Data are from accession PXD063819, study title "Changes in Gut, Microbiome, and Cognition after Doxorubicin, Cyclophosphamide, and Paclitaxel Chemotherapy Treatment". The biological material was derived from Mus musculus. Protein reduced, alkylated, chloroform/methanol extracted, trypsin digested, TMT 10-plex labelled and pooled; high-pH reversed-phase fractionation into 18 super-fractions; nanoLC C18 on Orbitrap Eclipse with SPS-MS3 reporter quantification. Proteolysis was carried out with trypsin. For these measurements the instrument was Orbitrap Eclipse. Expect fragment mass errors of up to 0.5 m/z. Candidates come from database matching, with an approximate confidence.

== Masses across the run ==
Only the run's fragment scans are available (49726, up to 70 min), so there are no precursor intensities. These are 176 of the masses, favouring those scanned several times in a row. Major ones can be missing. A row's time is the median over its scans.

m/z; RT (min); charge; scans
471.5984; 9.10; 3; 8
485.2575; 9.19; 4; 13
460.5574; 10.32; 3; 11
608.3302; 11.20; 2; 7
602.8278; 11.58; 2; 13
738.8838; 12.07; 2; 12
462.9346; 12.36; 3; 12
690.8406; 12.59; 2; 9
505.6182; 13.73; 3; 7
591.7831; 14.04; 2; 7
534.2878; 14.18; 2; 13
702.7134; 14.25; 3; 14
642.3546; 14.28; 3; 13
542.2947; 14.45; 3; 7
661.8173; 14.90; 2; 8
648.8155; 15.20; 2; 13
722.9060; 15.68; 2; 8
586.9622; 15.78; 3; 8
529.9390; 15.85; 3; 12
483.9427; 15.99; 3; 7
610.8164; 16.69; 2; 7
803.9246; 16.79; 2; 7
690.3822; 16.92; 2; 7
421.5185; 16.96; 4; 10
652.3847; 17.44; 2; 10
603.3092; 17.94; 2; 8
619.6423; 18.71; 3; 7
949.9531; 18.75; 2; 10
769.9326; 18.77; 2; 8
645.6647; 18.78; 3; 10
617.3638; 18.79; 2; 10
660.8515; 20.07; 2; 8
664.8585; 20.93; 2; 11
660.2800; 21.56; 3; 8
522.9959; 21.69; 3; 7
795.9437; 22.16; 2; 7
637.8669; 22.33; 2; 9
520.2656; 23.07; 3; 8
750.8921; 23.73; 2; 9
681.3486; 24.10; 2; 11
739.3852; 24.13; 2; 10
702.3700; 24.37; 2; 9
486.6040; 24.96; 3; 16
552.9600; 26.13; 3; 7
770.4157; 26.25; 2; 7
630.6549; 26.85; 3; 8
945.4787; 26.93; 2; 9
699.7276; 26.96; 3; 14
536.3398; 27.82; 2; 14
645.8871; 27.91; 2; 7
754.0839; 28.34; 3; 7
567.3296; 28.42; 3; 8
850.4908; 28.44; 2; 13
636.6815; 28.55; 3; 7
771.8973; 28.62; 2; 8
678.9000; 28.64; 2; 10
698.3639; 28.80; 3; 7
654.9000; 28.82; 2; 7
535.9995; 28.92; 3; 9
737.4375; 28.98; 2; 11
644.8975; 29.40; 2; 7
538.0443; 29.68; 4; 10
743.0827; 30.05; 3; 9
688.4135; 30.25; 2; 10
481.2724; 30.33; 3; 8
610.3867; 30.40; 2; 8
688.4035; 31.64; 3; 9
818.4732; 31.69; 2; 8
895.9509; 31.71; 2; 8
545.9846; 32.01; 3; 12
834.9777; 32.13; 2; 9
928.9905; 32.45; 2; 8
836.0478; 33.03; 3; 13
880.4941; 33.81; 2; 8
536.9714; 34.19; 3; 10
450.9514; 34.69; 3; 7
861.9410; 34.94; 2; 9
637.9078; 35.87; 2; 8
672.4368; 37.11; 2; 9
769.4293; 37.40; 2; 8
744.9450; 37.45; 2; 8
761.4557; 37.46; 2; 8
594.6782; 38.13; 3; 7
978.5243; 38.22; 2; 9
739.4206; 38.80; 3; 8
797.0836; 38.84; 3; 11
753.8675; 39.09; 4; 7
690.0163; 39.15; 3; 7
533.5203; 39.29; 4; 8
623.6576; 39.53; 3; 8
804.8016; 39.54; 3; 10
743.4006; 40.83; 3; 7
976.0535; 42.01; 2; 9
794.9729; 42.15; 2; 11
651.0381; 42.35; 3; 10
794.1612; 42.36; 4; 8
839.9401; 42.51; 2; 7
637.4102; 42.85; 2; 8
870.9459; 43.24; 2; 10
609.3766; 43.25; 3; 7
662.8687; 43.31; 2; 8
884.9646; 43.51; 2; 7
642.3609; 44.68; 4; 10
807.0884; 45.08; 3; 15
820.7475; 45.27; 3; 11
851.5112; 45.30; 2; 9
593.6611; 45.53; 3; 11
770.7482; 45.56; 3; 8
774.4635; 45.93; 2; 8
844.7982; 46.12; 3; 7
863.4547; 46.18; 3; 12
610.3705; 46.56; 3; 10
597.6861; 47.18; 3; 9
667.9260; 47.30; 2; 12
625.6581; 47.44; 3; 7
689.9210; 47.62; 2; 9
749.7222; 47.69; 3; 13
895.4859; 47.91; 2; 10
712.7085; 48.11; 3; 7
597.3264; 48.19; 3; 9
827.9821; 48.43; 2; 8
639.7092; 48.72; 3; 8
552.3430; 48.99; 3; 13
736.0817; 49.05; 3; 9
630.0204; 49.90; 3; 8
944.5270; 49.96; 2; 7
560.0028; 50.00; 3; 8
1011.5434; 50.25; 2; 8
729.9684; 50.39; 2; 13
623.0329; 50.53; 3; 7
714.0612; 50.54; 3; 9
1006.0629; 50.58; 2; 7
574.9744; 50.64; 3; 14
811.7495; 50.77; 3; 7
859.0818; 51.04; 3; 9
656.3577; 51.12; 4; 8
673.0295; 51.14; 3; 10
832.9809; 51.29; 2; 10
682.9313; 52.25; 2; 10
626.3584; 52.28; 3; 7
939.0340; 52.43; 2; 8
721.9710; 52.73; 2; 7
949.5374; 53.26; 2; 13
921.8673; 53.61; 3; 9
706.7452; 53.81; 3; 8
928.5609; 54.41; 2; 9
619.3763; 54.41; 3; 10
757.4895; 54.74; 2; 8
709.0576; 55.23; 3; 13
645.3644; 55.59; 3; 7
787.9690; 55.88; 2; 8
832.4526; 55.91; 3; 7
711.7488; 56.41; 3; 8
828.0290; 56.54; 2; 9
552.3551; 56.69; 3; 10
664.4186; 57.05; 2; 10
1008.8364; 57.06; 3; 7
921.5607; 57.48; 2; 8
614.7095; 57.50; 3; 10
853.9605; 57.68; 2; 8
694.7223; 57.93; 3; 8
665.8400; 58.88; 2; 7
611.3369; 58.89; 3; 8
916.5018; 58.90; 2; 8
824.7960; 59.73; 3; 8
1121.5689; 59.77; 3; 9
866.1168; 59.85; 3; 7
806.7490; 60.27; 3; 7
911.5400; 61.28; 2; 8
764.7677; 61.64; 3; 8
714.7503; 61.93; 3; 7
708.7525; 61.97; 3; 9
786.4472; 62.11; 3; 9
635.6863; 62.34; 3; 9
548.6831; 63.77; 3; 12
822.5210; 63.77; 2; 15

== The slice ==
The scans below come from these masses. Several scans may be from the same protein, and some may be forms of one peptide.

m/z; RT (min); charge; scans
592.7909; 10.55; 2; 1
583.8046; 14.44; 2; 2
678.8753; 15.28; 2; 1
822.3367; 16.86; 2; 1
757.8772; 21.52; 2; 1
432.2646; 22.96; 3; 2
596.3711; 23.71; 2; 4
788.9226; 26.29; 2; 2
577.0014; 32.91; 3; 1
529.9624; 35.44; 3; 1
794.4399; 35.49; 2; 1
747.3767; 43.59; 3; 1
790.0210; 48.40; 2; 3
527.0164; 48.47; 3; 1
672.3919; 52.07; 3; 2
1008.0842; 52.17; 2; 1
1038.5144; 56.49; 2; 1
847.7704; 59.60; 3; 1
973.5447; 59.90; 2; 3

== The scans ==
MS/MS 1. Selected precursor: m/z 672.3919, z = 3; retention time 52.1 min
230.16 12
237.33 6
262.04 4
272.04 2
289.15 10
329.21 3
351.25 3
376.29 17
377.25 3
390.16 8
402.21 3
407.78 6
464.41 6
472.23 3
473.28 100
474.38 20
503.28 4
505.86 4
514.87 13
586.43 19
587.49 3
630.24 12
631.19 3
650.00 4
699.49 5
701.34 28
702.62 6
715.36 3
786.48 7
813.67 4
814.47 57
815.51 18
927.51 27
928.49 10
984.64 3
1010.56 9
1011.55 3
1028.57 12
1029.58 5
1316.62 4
Call: (tmt)-VGEDALLTC(cam)QLLPK(tmt)
Certainty: 0.99
Ion assignments: y2+ 473.28, b6+ 814.47, b5+ 701.34, b7+ 927.51, y2+ M+1 474.38, y3+ 586.43, y1+ 376.29, b8++ 514.87, b4+ 630.24, b8+ 1028.57, b7+ M+1 928.49, b8-H2O+ 1010.56, a6+ 786.48, y2++ 237.33, b7++ 464.41, y4+ 699.49, b8+ M+1 1029.58, b8-H2O++ 505.86, b10+ 1316.62, b8-H2O+ M+1 1011.55, b1+ 329.21, b4+ M+1 631.19, y3+ M+1 587.49, b11++ 715.36, y1+ M+1 377.25

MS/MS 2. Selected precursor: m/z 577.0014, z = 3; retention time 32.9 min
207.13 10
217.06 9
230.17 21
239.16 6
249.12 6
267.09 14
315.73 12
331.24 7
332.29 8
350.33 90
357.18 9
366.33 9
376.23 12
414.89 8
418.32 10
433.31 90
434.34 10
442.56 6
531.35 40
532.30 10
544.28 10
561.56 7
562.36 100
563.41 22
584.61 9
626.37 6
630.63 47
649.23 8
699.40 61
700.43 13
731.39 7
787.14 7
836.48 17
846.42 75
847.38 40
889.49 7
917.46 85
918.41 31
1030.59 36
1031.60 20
Call: (tmt)-TSLVTDAIHEGK(tmt)
Certainty: 0.99
Ion assignments: y3+ 562.36, y4++ 350.33, y2+ 433.31, b7+ 917.46, b6+ 846.42, y4+ 699.40, b3+ 531.35, b6+ M+1 847.38, b8+ 1030.59, b7+ M+1 918.41, y3+ M+1 563.41, b8+ M+1 1031.60, y4+ M+1 700.43, y1+ 376.23, b4++ 315.73, y3-H2O+ 544.28, y2+ M+1 434.34, b3+ M+1 532.30, b2+ 418.32, b9++ 584.61, b5++ 366.33, b10++ 649.23, b6-H2O++ 414.89, b5+ 731.39, b1+ 331.24, a7+ 889.49, y6++ 442.56

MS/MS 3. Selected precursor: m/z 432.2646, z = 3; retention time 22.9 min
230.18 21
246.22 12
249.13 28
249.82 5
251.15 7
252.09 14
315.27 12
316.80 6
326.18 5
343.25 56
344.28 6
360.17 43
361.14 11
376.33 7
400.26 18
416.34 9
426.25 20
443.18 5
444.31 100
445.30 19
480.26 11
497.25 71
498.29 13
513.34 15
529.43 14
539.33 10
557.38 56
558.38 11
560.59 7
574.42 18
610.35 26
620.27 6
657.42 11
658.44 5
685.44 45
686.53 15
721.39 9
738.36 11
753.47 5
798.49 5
Call: (tmt)-LTLQIHNAR
Certainty: 0.99
Ion assignments: b2+ 444.31, y4+ 497.25, b1+ or b4++ 343.25, b3+ 557.38, b4+ 685.44, y3+ 360.17, y4++ 249.13, y5+ 610.35, b2+ M+1 445.30, b5++ 400.26, b4+ M+1 686.53, a3+ 529.43, y4+ M+1 498.29, a1+ 315.27, y2+ 246.22, y4-NH3+ 480.26, y3+ M+1 361.14, b3+ M+1 558.38, y6+ 738.36, b3-H2O+ 539.33, y6-NH3+ 721.39, a2+ 416.34, b5+ 798.49

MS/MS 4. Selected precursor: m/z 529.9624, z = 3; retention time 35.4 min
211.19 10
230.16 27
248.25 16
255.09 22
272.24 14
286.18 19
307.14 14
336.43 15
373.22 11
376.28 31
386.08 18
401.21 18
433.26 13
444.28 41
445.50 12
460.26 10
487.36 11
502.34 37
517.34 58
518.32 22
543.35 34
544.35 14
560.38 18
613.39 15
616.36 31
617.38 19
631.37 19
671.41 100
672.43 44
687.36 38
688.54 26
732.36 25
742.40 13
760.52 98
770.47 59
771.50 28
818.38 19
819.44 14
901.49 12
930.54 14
Call: (tmt)-VDVQVMAVGSTPR
Certainty: 0.99
Ion assignments: b4+ 671.41, b5+ 770.47, y5+ 517.34, b4+ M+1 672.43, b2+ 444.28, y7+ 687.36, b3+ 543.35, y6+ 616.36, b5+ M+1 771.50, y5+ M+1 518.32, y8+ 818.38, b3+ M+1 544.35, y2+ 272.24, b6+ 901.49, y3+ 373.22, y4+ 460.26

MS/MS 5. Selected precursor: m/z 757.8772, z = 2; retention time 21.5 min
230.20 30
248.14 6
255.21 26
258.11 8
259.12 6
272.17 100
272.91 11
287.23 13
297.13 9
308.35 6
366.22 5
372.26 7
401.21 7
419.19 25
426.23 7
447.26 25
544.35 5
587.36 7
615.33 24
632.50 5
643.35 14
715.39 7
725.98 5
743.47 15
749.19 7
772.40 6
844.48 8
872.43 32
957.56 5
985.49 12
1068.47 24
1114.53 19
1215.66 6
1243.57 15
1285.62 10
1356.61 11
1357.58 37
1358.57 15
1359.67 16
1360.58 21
Call: (tmt)-GC(cam)PAQELEEPR
Certainty: 0.99
Ion assignments: y2+ 272.17, b6+ 872.43, y2-NH3+ 255.21, a2+ 419.19, b2+ 447.26, b4+ 615.33, y9+ 1068.47, b8+ 1114.53, b5+ 743.47, b9+ 1243.57, y5+ 643.35, b1+ 287.23, b7+ 985.49, a6+ 844.48, a4+ 587.36, y3+ 401.21, a5+ 715.39, a9+ 1215.66, y6+ 772.40, b3+ 544.35, a7+ 957.56

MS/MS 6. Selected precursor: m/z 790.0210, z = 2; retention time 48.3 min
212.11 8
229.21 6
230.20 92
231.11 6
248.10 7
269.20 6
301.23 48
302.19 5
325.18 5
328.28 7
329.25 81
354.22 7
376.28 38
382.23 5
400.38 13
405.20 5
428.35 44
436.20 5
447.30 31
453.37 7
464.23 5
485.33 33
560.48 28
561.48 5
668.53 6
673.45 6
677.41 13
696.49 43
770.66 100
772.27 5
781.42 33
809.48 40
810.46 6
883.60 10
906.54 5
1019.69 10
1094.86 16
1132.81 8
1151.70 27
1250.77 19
Call: (tmt)-VVGPNLPILAK(tmt)
Certainty: 0.99
Ion assignments: y5+ 770.66, b1+ 329.25, a1+ 301.23, b2+ 428.35, b5+ 696.49, b6+ 809.48, y1+ 376.28, b3+ 485.33, precursor-H2O++ 781.42, y2+ 447.30, y3+ 560.48, y9+ 1151.70, y10+ 1250.77, y8+ 1094.86, a2+ 400.38, y6+ 883.60, b8+ 1019.69, b9+ 1132.81, y4+ 673.45, a5+ 668.53, b6+ M+1 810.46, b7+ 906.54, y3+ M+1 561.48

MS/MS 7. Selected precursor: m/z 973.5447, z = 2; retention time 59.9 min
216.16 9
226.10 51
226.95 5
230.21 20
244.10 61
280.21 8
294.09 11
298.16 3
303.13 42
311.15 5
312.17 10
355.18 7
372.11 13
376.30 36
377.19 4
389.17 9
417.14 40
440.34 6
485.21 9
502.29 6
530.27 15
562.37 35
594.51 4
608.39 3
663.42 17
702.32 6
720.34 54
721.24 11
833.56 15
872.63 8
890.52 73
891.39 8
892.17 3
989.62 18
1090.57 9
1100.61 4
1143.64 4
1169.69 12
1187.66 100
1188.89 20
Call: (ac)-MAATVNLELDPIFLK(tmt)
Certainty: 0.20
Also possible: (tmt)-FQEEENSLLHLK(tmt) as its M+1 isotope, 0.10
The fragments do not clearly separate these candidates.
Ion assignments for the leading candidate: b4+ 417.14, y1+ 376.30, a4+ 389.17, b8+ 872.63, y1+ M+1 377.19, b10+ 1100.61, b3-H2O+ 298.16

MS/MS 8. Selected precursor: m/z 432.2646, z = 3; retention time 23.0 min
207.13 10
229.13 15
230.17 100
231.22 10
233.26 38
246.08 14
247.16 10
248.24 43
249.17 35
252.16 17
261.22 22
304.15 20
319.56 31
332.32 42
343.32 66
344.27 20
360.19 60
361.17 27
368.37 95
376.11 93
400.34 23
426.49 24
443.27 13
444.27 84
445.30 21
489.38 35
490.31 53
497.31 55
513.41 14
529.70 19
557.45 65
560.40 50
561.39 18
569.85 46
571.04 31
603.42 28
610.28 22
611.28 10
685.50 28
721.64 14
Same precursor as scan 3 and at about the same time. Shared peaks include that scan's b2+, b3+, b4+, y2+, y3+, y4+ and y5+.
Call: (tmt)-LTLQIHNAR
Certainty: 0.99
Ion assignments: b2+ 444.27, b1+ or b4++ 343.32, b3+ 557.45, y3+ 360.19, y4+ 497.31, b4+ 685.50, y5+ 610.28, b2+ M+1 445.30, y2-NH3+ 229.13, y2+ 246.08, y5+ M+1 611.28

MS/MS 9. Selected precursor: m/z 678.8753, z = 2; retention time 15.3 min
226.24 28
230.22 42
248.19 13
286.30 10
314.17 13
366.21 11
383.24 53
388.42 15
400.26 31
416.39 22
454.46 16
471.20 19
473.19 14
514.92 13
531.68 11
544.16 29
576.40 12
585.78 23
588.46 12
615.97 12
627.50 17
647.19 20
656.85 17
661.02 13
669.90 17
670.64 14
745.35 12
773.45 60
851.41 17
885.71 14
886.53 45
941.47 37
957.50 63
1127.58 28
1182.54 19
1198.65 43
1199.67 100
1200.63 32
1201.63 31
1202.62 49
Call: (tmt)-GEGATQLAPQR
Certainty: 0.99
Ion assignments: b8+ 957.50, b6+ 773.45, b7+ 886.53, y9+ 941.47, y3+ 400.26, b4+ 544.16, b2+ 416.39, y4+ 471.20, b10+ 1182.54, precursor-H2O++ 669.90, b3+ 473.19, a6+ 745.35

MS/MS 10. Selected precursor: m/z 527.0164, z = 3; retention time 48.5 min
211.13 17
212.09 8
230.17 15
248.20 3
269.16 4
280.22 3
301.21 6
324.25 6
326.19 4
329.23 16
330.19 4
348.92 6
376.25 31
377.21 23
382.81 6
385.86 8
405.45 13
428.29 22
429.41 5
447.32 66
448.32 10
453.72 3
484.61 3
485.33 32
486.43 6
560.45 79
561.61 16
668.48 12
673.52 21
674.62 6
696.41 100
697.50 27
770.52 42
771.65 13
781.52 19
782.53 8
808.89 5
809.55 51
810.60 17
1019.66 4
Same neutral mass as scan 6, in a different charge state and at about the same time. Recurring here: that scan's b5+, b6+, b8+, y1+, y2+, y3+, y4+ and y5+.
Call: (tmt)-VVGPNLPILAK(tmt)
Certainty: 0.99
Ion assignments: b5+ 696.41, y3+ 560.45, y2+ 447.32, b6+ 809.55, y5+ 770.52, b3+ 485.33, y1+ 376.25, b5+ M+1 697.50, b2+ 428.29, y4+ 673.52, a6+ 781.52, b6+ M+1 810.60, b1+ 329.23, y3+ M+1 561.61, b6++ 405.45, y5+ M+1 771.65, y2+ M+1 448.32, y5++ 385.86, b3+ M+1 486.43, b5++ 348.92, a1+ 301.21, y4+ M+1 674.62, b2+ M+1 429.41, b8+ 1019.66, b7++ 453.72

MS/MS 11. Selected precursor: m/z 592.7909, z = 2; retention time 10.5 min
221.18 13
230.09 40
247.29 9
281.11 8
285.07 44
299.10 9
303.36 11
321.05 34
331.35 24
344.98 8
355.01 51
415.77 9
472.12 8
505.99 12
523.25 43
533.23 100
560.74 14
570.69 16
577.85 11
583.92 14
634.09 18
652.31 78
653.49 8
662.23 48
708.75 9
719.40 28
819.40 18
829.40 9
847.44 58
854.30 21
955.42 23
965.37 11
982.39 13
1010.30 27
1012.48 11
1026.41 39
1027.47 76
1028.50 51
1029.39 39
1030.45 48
Call: (tmt)-TSDEGQYR
Certainty: 0.99
Ion assignments: b3+ 533.23, y5+ 652.31, b6+ 847.44, b4+ 662.23, y4+ 523.25, b5+ 719.40, b7+ 1010.30, b1+ 331.35, y7+ 854.30, a6+ 819.40, precursor-H2O++ 583.92, a1+ 303.36, b6-H2O+ 829.40, y5+ M+1 653.49

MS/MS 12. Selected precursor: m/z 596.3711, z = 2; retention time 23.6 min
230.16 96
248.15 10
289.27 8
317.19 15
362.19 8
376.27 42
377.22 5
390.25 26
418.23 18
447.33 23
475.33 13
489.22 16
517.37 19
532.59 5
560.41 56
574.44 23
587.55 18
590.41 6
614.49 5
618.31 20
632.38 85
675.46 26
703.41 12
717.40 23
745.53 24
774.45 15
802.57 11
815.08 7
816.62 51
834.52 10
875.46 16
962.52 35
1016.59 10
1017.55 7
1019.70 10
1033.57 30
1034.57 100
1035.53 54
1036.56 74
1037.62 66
Call: (tmt)-STVDLAK(tmt)
Certainty: 0.99
Ion assignments: b4+ 632.38, y3+ 560.41, b6+ 816.62, y1+ 376.27, a2+ 390.25, y4+ 675.46, b5+ 745.53, y2+ 447.33, b3+ 517.37, precursor-H2O++ 587.55, b2+ 418.23, a3+ 489.22, y6+ 875.46, y5+ 774.45, b1+ 317.19, a1+ 289.27, y1+ M+1 377.22, b4-H2O+ 614.49

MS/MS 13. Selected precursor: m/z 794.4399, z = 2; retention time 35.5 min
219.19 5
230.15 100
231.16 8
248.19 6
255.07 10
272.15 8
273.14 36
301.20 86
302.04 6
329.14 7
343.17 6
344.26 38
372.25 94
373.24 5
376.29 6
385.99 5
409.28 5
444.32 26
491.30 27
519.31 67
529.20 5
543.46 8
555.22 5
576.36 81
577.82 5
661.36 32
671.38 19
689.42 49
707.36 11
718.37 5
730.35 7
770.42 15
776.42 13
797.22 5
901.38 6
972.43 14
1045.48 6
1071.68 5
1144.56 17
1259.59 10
Same neutral mass as scan 4, in a different charge state and at about the same time. Recurring here: scan 4's b2+, b3+, b4+, b5+, b6+ and y2+.
Call: (tmt)-VDVQVMAVGSTPR
Certainty: 0.99
Ion assignments: a1+ 301.20, y7++ 344.26, b2+ 444.32, b4+ 671.38, y11+ 1144.56, b5+ 770.42, b7+ 972.43, y2-NH3+ 255.07, y12+ 1259.59, b3+ 543.46, y2+ 272.15, b1+ 329.14, y10+ 1045.48, b6+ 901.38, b8+ 1071.68

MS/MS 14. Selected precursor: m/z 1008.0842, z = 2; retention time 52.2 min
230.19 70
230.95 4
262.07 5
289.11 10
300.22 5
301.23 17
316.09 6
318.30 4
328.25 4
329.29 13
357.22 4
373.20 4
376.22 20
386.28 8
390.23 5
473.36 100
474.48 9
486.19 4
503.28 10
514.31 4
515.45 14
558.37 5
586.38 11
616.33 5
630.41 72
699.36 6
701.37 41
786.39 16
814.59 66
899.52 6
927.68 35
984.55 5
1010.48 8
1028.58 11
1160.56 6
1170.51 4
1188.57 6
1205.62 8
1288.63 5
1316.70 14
Same neutral mass as scan 1, in a different charge state and at about the same time. Recurring here: that scan's b6+, b7+, b8+, b10+, y1+, y2+, y3+ and y4+.
Call: (tmt)-VGEDALLTC(cam)QLLPK(tmt)
Certainty: 0.99
Ion assignments: y2+ 473.36, b4+ 630.41, b6+ 814.59, b5+ 701.37, b7+ 927.68, y1+ 376.22, a1+ 301.23, a6+ 786.39, b3+ 515.45, b10+ 1316.70, b1+ 329.29, b8+ 1028.58, y3+ 586.38, y2+ M+1 474.48, b8-H2O+ 1010.48, b2+ 386.28, b9+ 1188.57, a9+ 1160.56, y4+ 699.36, a7+ 899.52, a10+ 1288.63, b9-H2O+ 1170.51

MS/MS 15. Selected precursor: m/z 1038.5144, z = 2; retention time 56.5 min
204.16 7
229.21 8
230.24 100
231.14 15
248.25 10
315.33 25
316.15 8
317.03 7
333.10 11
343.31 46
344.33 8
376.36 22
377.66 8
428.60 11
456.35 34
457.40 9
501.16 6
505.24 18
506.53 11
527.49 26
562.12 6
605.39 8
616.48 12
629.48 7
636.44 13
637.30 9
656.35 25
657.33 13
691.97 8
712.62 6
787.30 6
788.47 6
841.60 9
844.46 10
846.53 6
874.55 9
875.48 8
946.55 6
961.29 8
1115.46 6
Call: (tmt)-LLAEMSSFC(cam)GDMEK(tmt)
Certainty: 0.99
Ion assignments: b1+ 343.31, b2+ 456.35, b3+ 527.49, b4+ 656.35, a1+ 315.33, y1+ 376.36, y2+ 505.24, b4+ M+1 657.33, y3+ 636.44, b2+ M+1 457.40, b6+ 874.55, a6+ 846.53, y7+ 1115.46

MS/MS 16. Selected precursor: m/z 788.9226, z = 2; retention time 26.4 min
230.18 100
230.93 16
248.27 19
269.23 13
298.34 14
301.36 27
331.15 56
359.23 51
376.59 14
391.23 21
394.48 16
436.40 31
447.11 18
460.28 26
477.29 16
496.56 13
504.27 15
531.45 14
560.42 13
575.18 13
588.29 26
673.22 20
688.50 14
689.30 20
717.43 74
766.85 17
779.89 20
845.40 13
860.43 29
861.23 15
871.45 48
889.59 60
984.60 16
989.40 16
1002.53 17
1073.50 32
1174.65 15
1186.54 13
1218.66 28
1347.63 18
Call: (tmt)-ETQEATIALSER
Certainty: 0.99
Ion assignments: b4+ 717.43, b6+ 889.59, a1+ 331.15, b1+ 359.23, b6-H2O+ 871.45, b8+ 1073.50, y8+ 860.43, y11+ 1218.66, b2+ 460.28, b3+ 588.29, y3+ 391.23, precursor-H2O++ 779.89, a4+ 689.30, b7+ 1002.53, y9+ 989.40, b7-H2O+ 984.60, y8+ M+1 861.23, y4+ 504.27, y6+ 688.50, a3+ 560.42, y5+ 575.18, b9+ 1186.54

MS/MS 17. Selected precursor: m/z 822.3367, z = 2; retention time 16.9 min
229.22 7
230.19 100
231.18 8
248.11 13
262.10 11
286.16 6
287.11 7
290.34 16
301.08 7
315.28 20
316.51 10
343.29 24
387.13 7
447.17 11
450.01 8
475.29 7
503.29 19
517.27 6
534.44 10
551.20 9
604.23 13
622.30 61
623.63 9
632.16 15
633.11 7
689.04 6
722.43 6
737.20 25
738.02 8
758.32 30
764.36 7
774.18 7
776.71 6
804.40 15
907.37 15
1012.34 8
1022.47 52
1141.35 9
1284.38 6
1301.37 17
Call: (tmt)-LC(cam)EC(cam)DDASC(cam)ER
Certainty: 0.99
Ion assignments: y5+ 622.30, b6+ 1022.47, y6+ 737.20, b1+ 343.29, a1+ 315.28, b2+ 503.29, y10+ 1301.37, b3+ 632.16, b5+ 907.37, a3+ or y5-H2O+ 604.23, y3-NH3+ 447.17, y9+ 1141.35, y4+ 551.20, y8+ 1012.34, y6+ M+1 738.02, a2+ 475.29, b4-H2O+ 774.18, a4+ 764.36, b3+ M+1 633.11, y2-NH3+ 287.11, y10-NH3+ 1284.38, y2-H2O+ 286.16

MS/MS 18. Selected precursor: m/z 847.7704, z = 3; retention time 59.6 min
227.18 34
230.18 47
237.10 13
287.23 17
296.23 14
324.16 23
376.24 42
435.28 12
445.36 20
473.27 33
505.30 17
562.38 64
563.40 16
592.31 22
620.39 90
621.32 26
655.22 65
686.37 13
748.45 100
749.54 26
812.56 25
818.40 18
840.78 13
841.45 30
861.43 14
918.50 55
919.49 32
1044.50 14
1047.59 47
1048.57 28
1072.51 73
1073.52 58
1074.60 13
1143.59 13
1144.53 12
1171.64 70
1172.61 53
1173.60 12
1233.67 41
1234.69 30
Call: (tmt)-GWFPEPEVHWEGIWGEK(tmt)
Certainty: 0.99
Ion assignments: y4+ 748.45, b3+ 620.39, b7+ 1072.51, b8+ 1171.64, b9++ 655.22, y3+ 562.38, b7+ M+1 1073.52, y6+ 918.50, b8+ M+1 1172.61, y7+ 1047.59, y1+ 376.24, y8+ 1233.67, b2+ 473.27, y6+ M+1 919.49, y8+ M+1 1234.69, y7+ M+1 1048.57, y4+ M+1 749.54, b3+ M+1 621.32, b11++ 812.56, a3+ 592.31, a2+ 445.36, a5+ 818.40, b1+ 287.23, y2+ 505.30, y3+ M+1 563.40, y5+ 861.43, a7+ 1044.50, b12++ 840.78

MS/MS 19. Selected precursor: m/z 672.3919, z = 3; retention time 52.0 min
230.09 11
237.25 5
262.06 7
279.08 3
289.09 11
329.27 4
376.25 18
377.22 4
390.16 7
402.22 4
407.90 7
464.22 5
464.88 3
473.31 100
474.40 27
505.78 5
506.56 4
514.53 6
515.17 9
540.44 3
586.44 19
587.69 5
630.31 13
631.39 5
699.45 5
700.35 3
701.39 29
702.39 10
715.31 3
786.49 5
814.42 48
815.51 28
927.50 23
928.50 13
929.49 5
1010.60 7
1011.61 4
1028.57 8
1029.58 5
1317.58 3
Same precursor as scan 1 and at about the same time. The peaks in common include scan 1's b7++, b8+, b11++, y1+, y2+, y2++, y3+ and y4+.
Call: (tmt)-VGEDALLTC(cam)QLLPK(tmt)
Certainty: 0.99
Ion assignments: y2+ 473.31, b6+ 814.42, b5+ 701.39, y2+ M+1 474.40, b7+ 927.50, y3+ 586.44, y1+ 376.25, b4+ 630.31, b7+ M+1 928.50, b5+ M+1 702.39, b3+ or b8++ 515.17, b8+ 1028.57, b8-H2O+ 1010.60, b4+ M+1 631.39, y2++ 237.25, a6+ 786.49, b8+ M+1 1029.58, y4+ 699.45, b7++ 464.22, b8-H2O++ 505.78, b8-H2O+ M+1 1011.61, y1+ M+1 377.22, b1+ 329.27, b11++ 715.31, y4+ M+1 700.35

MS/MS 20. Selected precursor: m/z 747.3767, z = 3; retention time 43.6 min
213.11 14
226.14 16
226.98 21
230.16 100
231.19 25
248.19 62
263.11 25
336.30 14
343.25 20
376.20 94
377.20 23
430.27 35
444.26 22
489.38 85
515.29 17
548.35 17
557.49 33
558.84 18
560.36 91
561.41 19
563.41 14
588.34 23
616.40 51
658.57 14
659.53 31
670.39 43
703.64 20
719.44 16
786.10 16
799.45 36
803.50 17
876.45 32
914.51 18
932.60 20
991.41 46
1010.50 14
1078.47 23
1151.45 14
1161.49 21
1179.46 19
Call: (tmt)-AEWMEDSTEEGSVALK(tmt)
Certainty: 0.99
Ion assignments: y1+ 376.20, y3+ 560.36, y2+ 489.38, b3+ 616.40, b6+ 991.41, b2+ 430.27, b5+ or b14++ 876.45, y4+ 659.53, a3+ 588.34, b7+ 1078.47, y1+ M+1 377.20, b8-H2O+ 1161.49, y7+ 932.60, y3+ M+1 561.41, b8+ 1179.46, y7-H2O+ 914.51, y6+ 803.50, b10++ 719.44

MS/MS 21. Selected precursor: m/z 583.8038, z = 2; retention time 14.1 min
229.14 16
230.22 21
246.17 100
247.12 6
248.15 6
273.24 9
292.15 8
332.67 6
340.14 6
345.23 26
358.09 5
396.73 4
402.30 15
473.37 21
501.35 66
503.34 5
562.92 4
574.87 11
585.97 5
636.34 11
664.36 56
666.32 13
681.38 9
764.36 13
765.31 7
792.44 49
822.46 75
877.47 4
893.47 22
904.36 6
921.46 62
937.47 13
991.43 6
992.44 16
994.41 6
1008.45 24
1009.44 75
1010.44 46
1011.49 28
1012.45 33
Call: (tmt)-DGVYQEAR
Certainty: 0.99
Ion assignments: y2+ 246.17, y7+ 822.46, b3+ 501.35, b6+ 921.46, b4+ 664.36, b5+ 792.44, b1+ 345.23, a6+ 893.47, a3+ 473.37, y2-NH3+ 229.14, b7+ 992.44, b2+ 402.30, y5+ 666.32, precursor-H2O++ 574.87, a4+ 636.34, b6-NH3+ 904.36, y4+ 503.34

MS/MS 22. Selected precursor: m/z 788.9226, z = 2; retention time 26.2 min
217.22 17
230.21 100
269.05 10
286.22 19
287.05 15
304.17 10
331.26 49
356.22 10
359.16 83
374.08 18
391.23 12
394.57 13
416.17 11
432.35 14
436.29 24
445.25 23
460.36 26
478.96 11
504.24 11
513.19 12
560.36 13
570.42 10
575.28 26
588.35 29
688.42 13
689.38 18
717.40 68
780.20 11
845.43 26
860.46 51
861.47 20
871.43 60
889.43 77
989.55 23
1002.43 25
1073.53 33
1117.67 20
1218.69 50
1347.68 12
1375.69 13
The same precursor as scan 16 and at about the same time. Shared peaks include that scan's b8+, y3+, y4+, y5+, y6+, y8+, y9+ and y11+.
Call: (tmt)-ETQEATIALSER
Certainty: 0.99
Ion assignments: b1+ 359.16, b6+ 889.43, b4+ 717.40, b6-H2O+ 871.43, y8+ 860.46, y11+ 1218.69, a1+ 331.26, b8+ 1073.53, b3+ 588.35, b2+ 460.36, y5+ 575.28, b7+ 1002.43, y9+ 989.55, y8+ M+1 861.47, y10+ 1117.67, y2-H2O+ 286.22, a4+ 689.38, y3-NH3+ 374.08, a2+ 432.35, y6+ 688.42, a3+ 560.36, y3+ 391.23, y4+ 504.24, precursor-H2O++ 780.20, b3-H2O+ 570.42, y2+ 304.17

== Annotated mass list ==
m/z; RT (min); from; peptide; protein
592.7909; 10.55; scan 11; (tmt)-TSDEGQYR; Btnl2
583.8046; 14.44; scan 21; (tmt)-DGVYQEAR; Btnl2
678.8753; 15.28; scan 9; (tmt)-GEGATQLAPQR; Itgb7
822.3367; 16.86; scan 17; (tmt)-LC(cam)EC(cam)DDASC(cam)ER; Itgb7
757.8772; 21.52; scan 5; (tmt)-GC(cam)PAQELEEPR; Itgb7
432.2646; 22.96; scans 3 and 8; (tmt)-LTLQIHNAR; Btnl2
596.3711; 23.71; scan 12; (tmt)-STVDLAK(tmt); Znf330
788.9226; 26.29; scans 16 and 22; (tmt)-ETQEATIALSER; Btnl2
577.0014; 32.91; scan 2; (tmt)-TSLVTDAIHEGK(tmt); Btnl2
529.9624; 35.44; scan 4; (tmt)-VDVQVMAVGSTPR; Btnl2
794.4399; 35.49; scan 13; (tmt)-VDVQVMAVGSTPR; Btnl2
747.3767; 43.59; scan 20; (tmt)-AEWMEDSTEEGSVALK(tmt); Btnl2
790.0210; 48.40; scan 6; (tmt)-VVGPNLPILAK(tmt); Btnl2
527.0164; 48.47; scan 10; (tmt)-VVGPNLPILAK(tmt); Btnl2
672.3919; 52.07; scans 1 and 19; (tmt)-VGEDALLTC(cam)QLLPK(tmt); Btnl2
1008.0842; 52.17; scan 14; (tmt)-VGEDALLTC(cam)QLLPK(tmt); Btnl2
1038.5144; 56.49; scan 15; (tmt)-LLAEMSSFC(cam)GDMEK(tmt); Api5
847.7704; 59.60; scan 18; (tmt)-GWFPEPEVHWEGIWGEK(tmt); Btnl2
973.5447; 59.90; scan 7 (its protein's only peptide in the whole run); (ac)-MAATVNLELDPIFLK(tmt) (only a guess); Ints12, if the peptide is right (rests on one peptide)

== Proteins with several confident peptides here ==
- Scans 1, 2, 3, 4, 6, 8, 10, 11, 13, 14, 16, 18, 19, 20, 21 and 22: 10 peptides of Butyrophilin-like protein 2 (Btnl2, O70355). These scans cover residues 31-55, 95-110, 168-184, 227-238, 312-340 and 346-366 of its 454 residues.
- Scans 5, 9 and 17: 3 peptides of Integrin beta-7 (Itgb7, P26011). These scans cover residues 90-100, 117-127 and 558-568 of its 806 residues.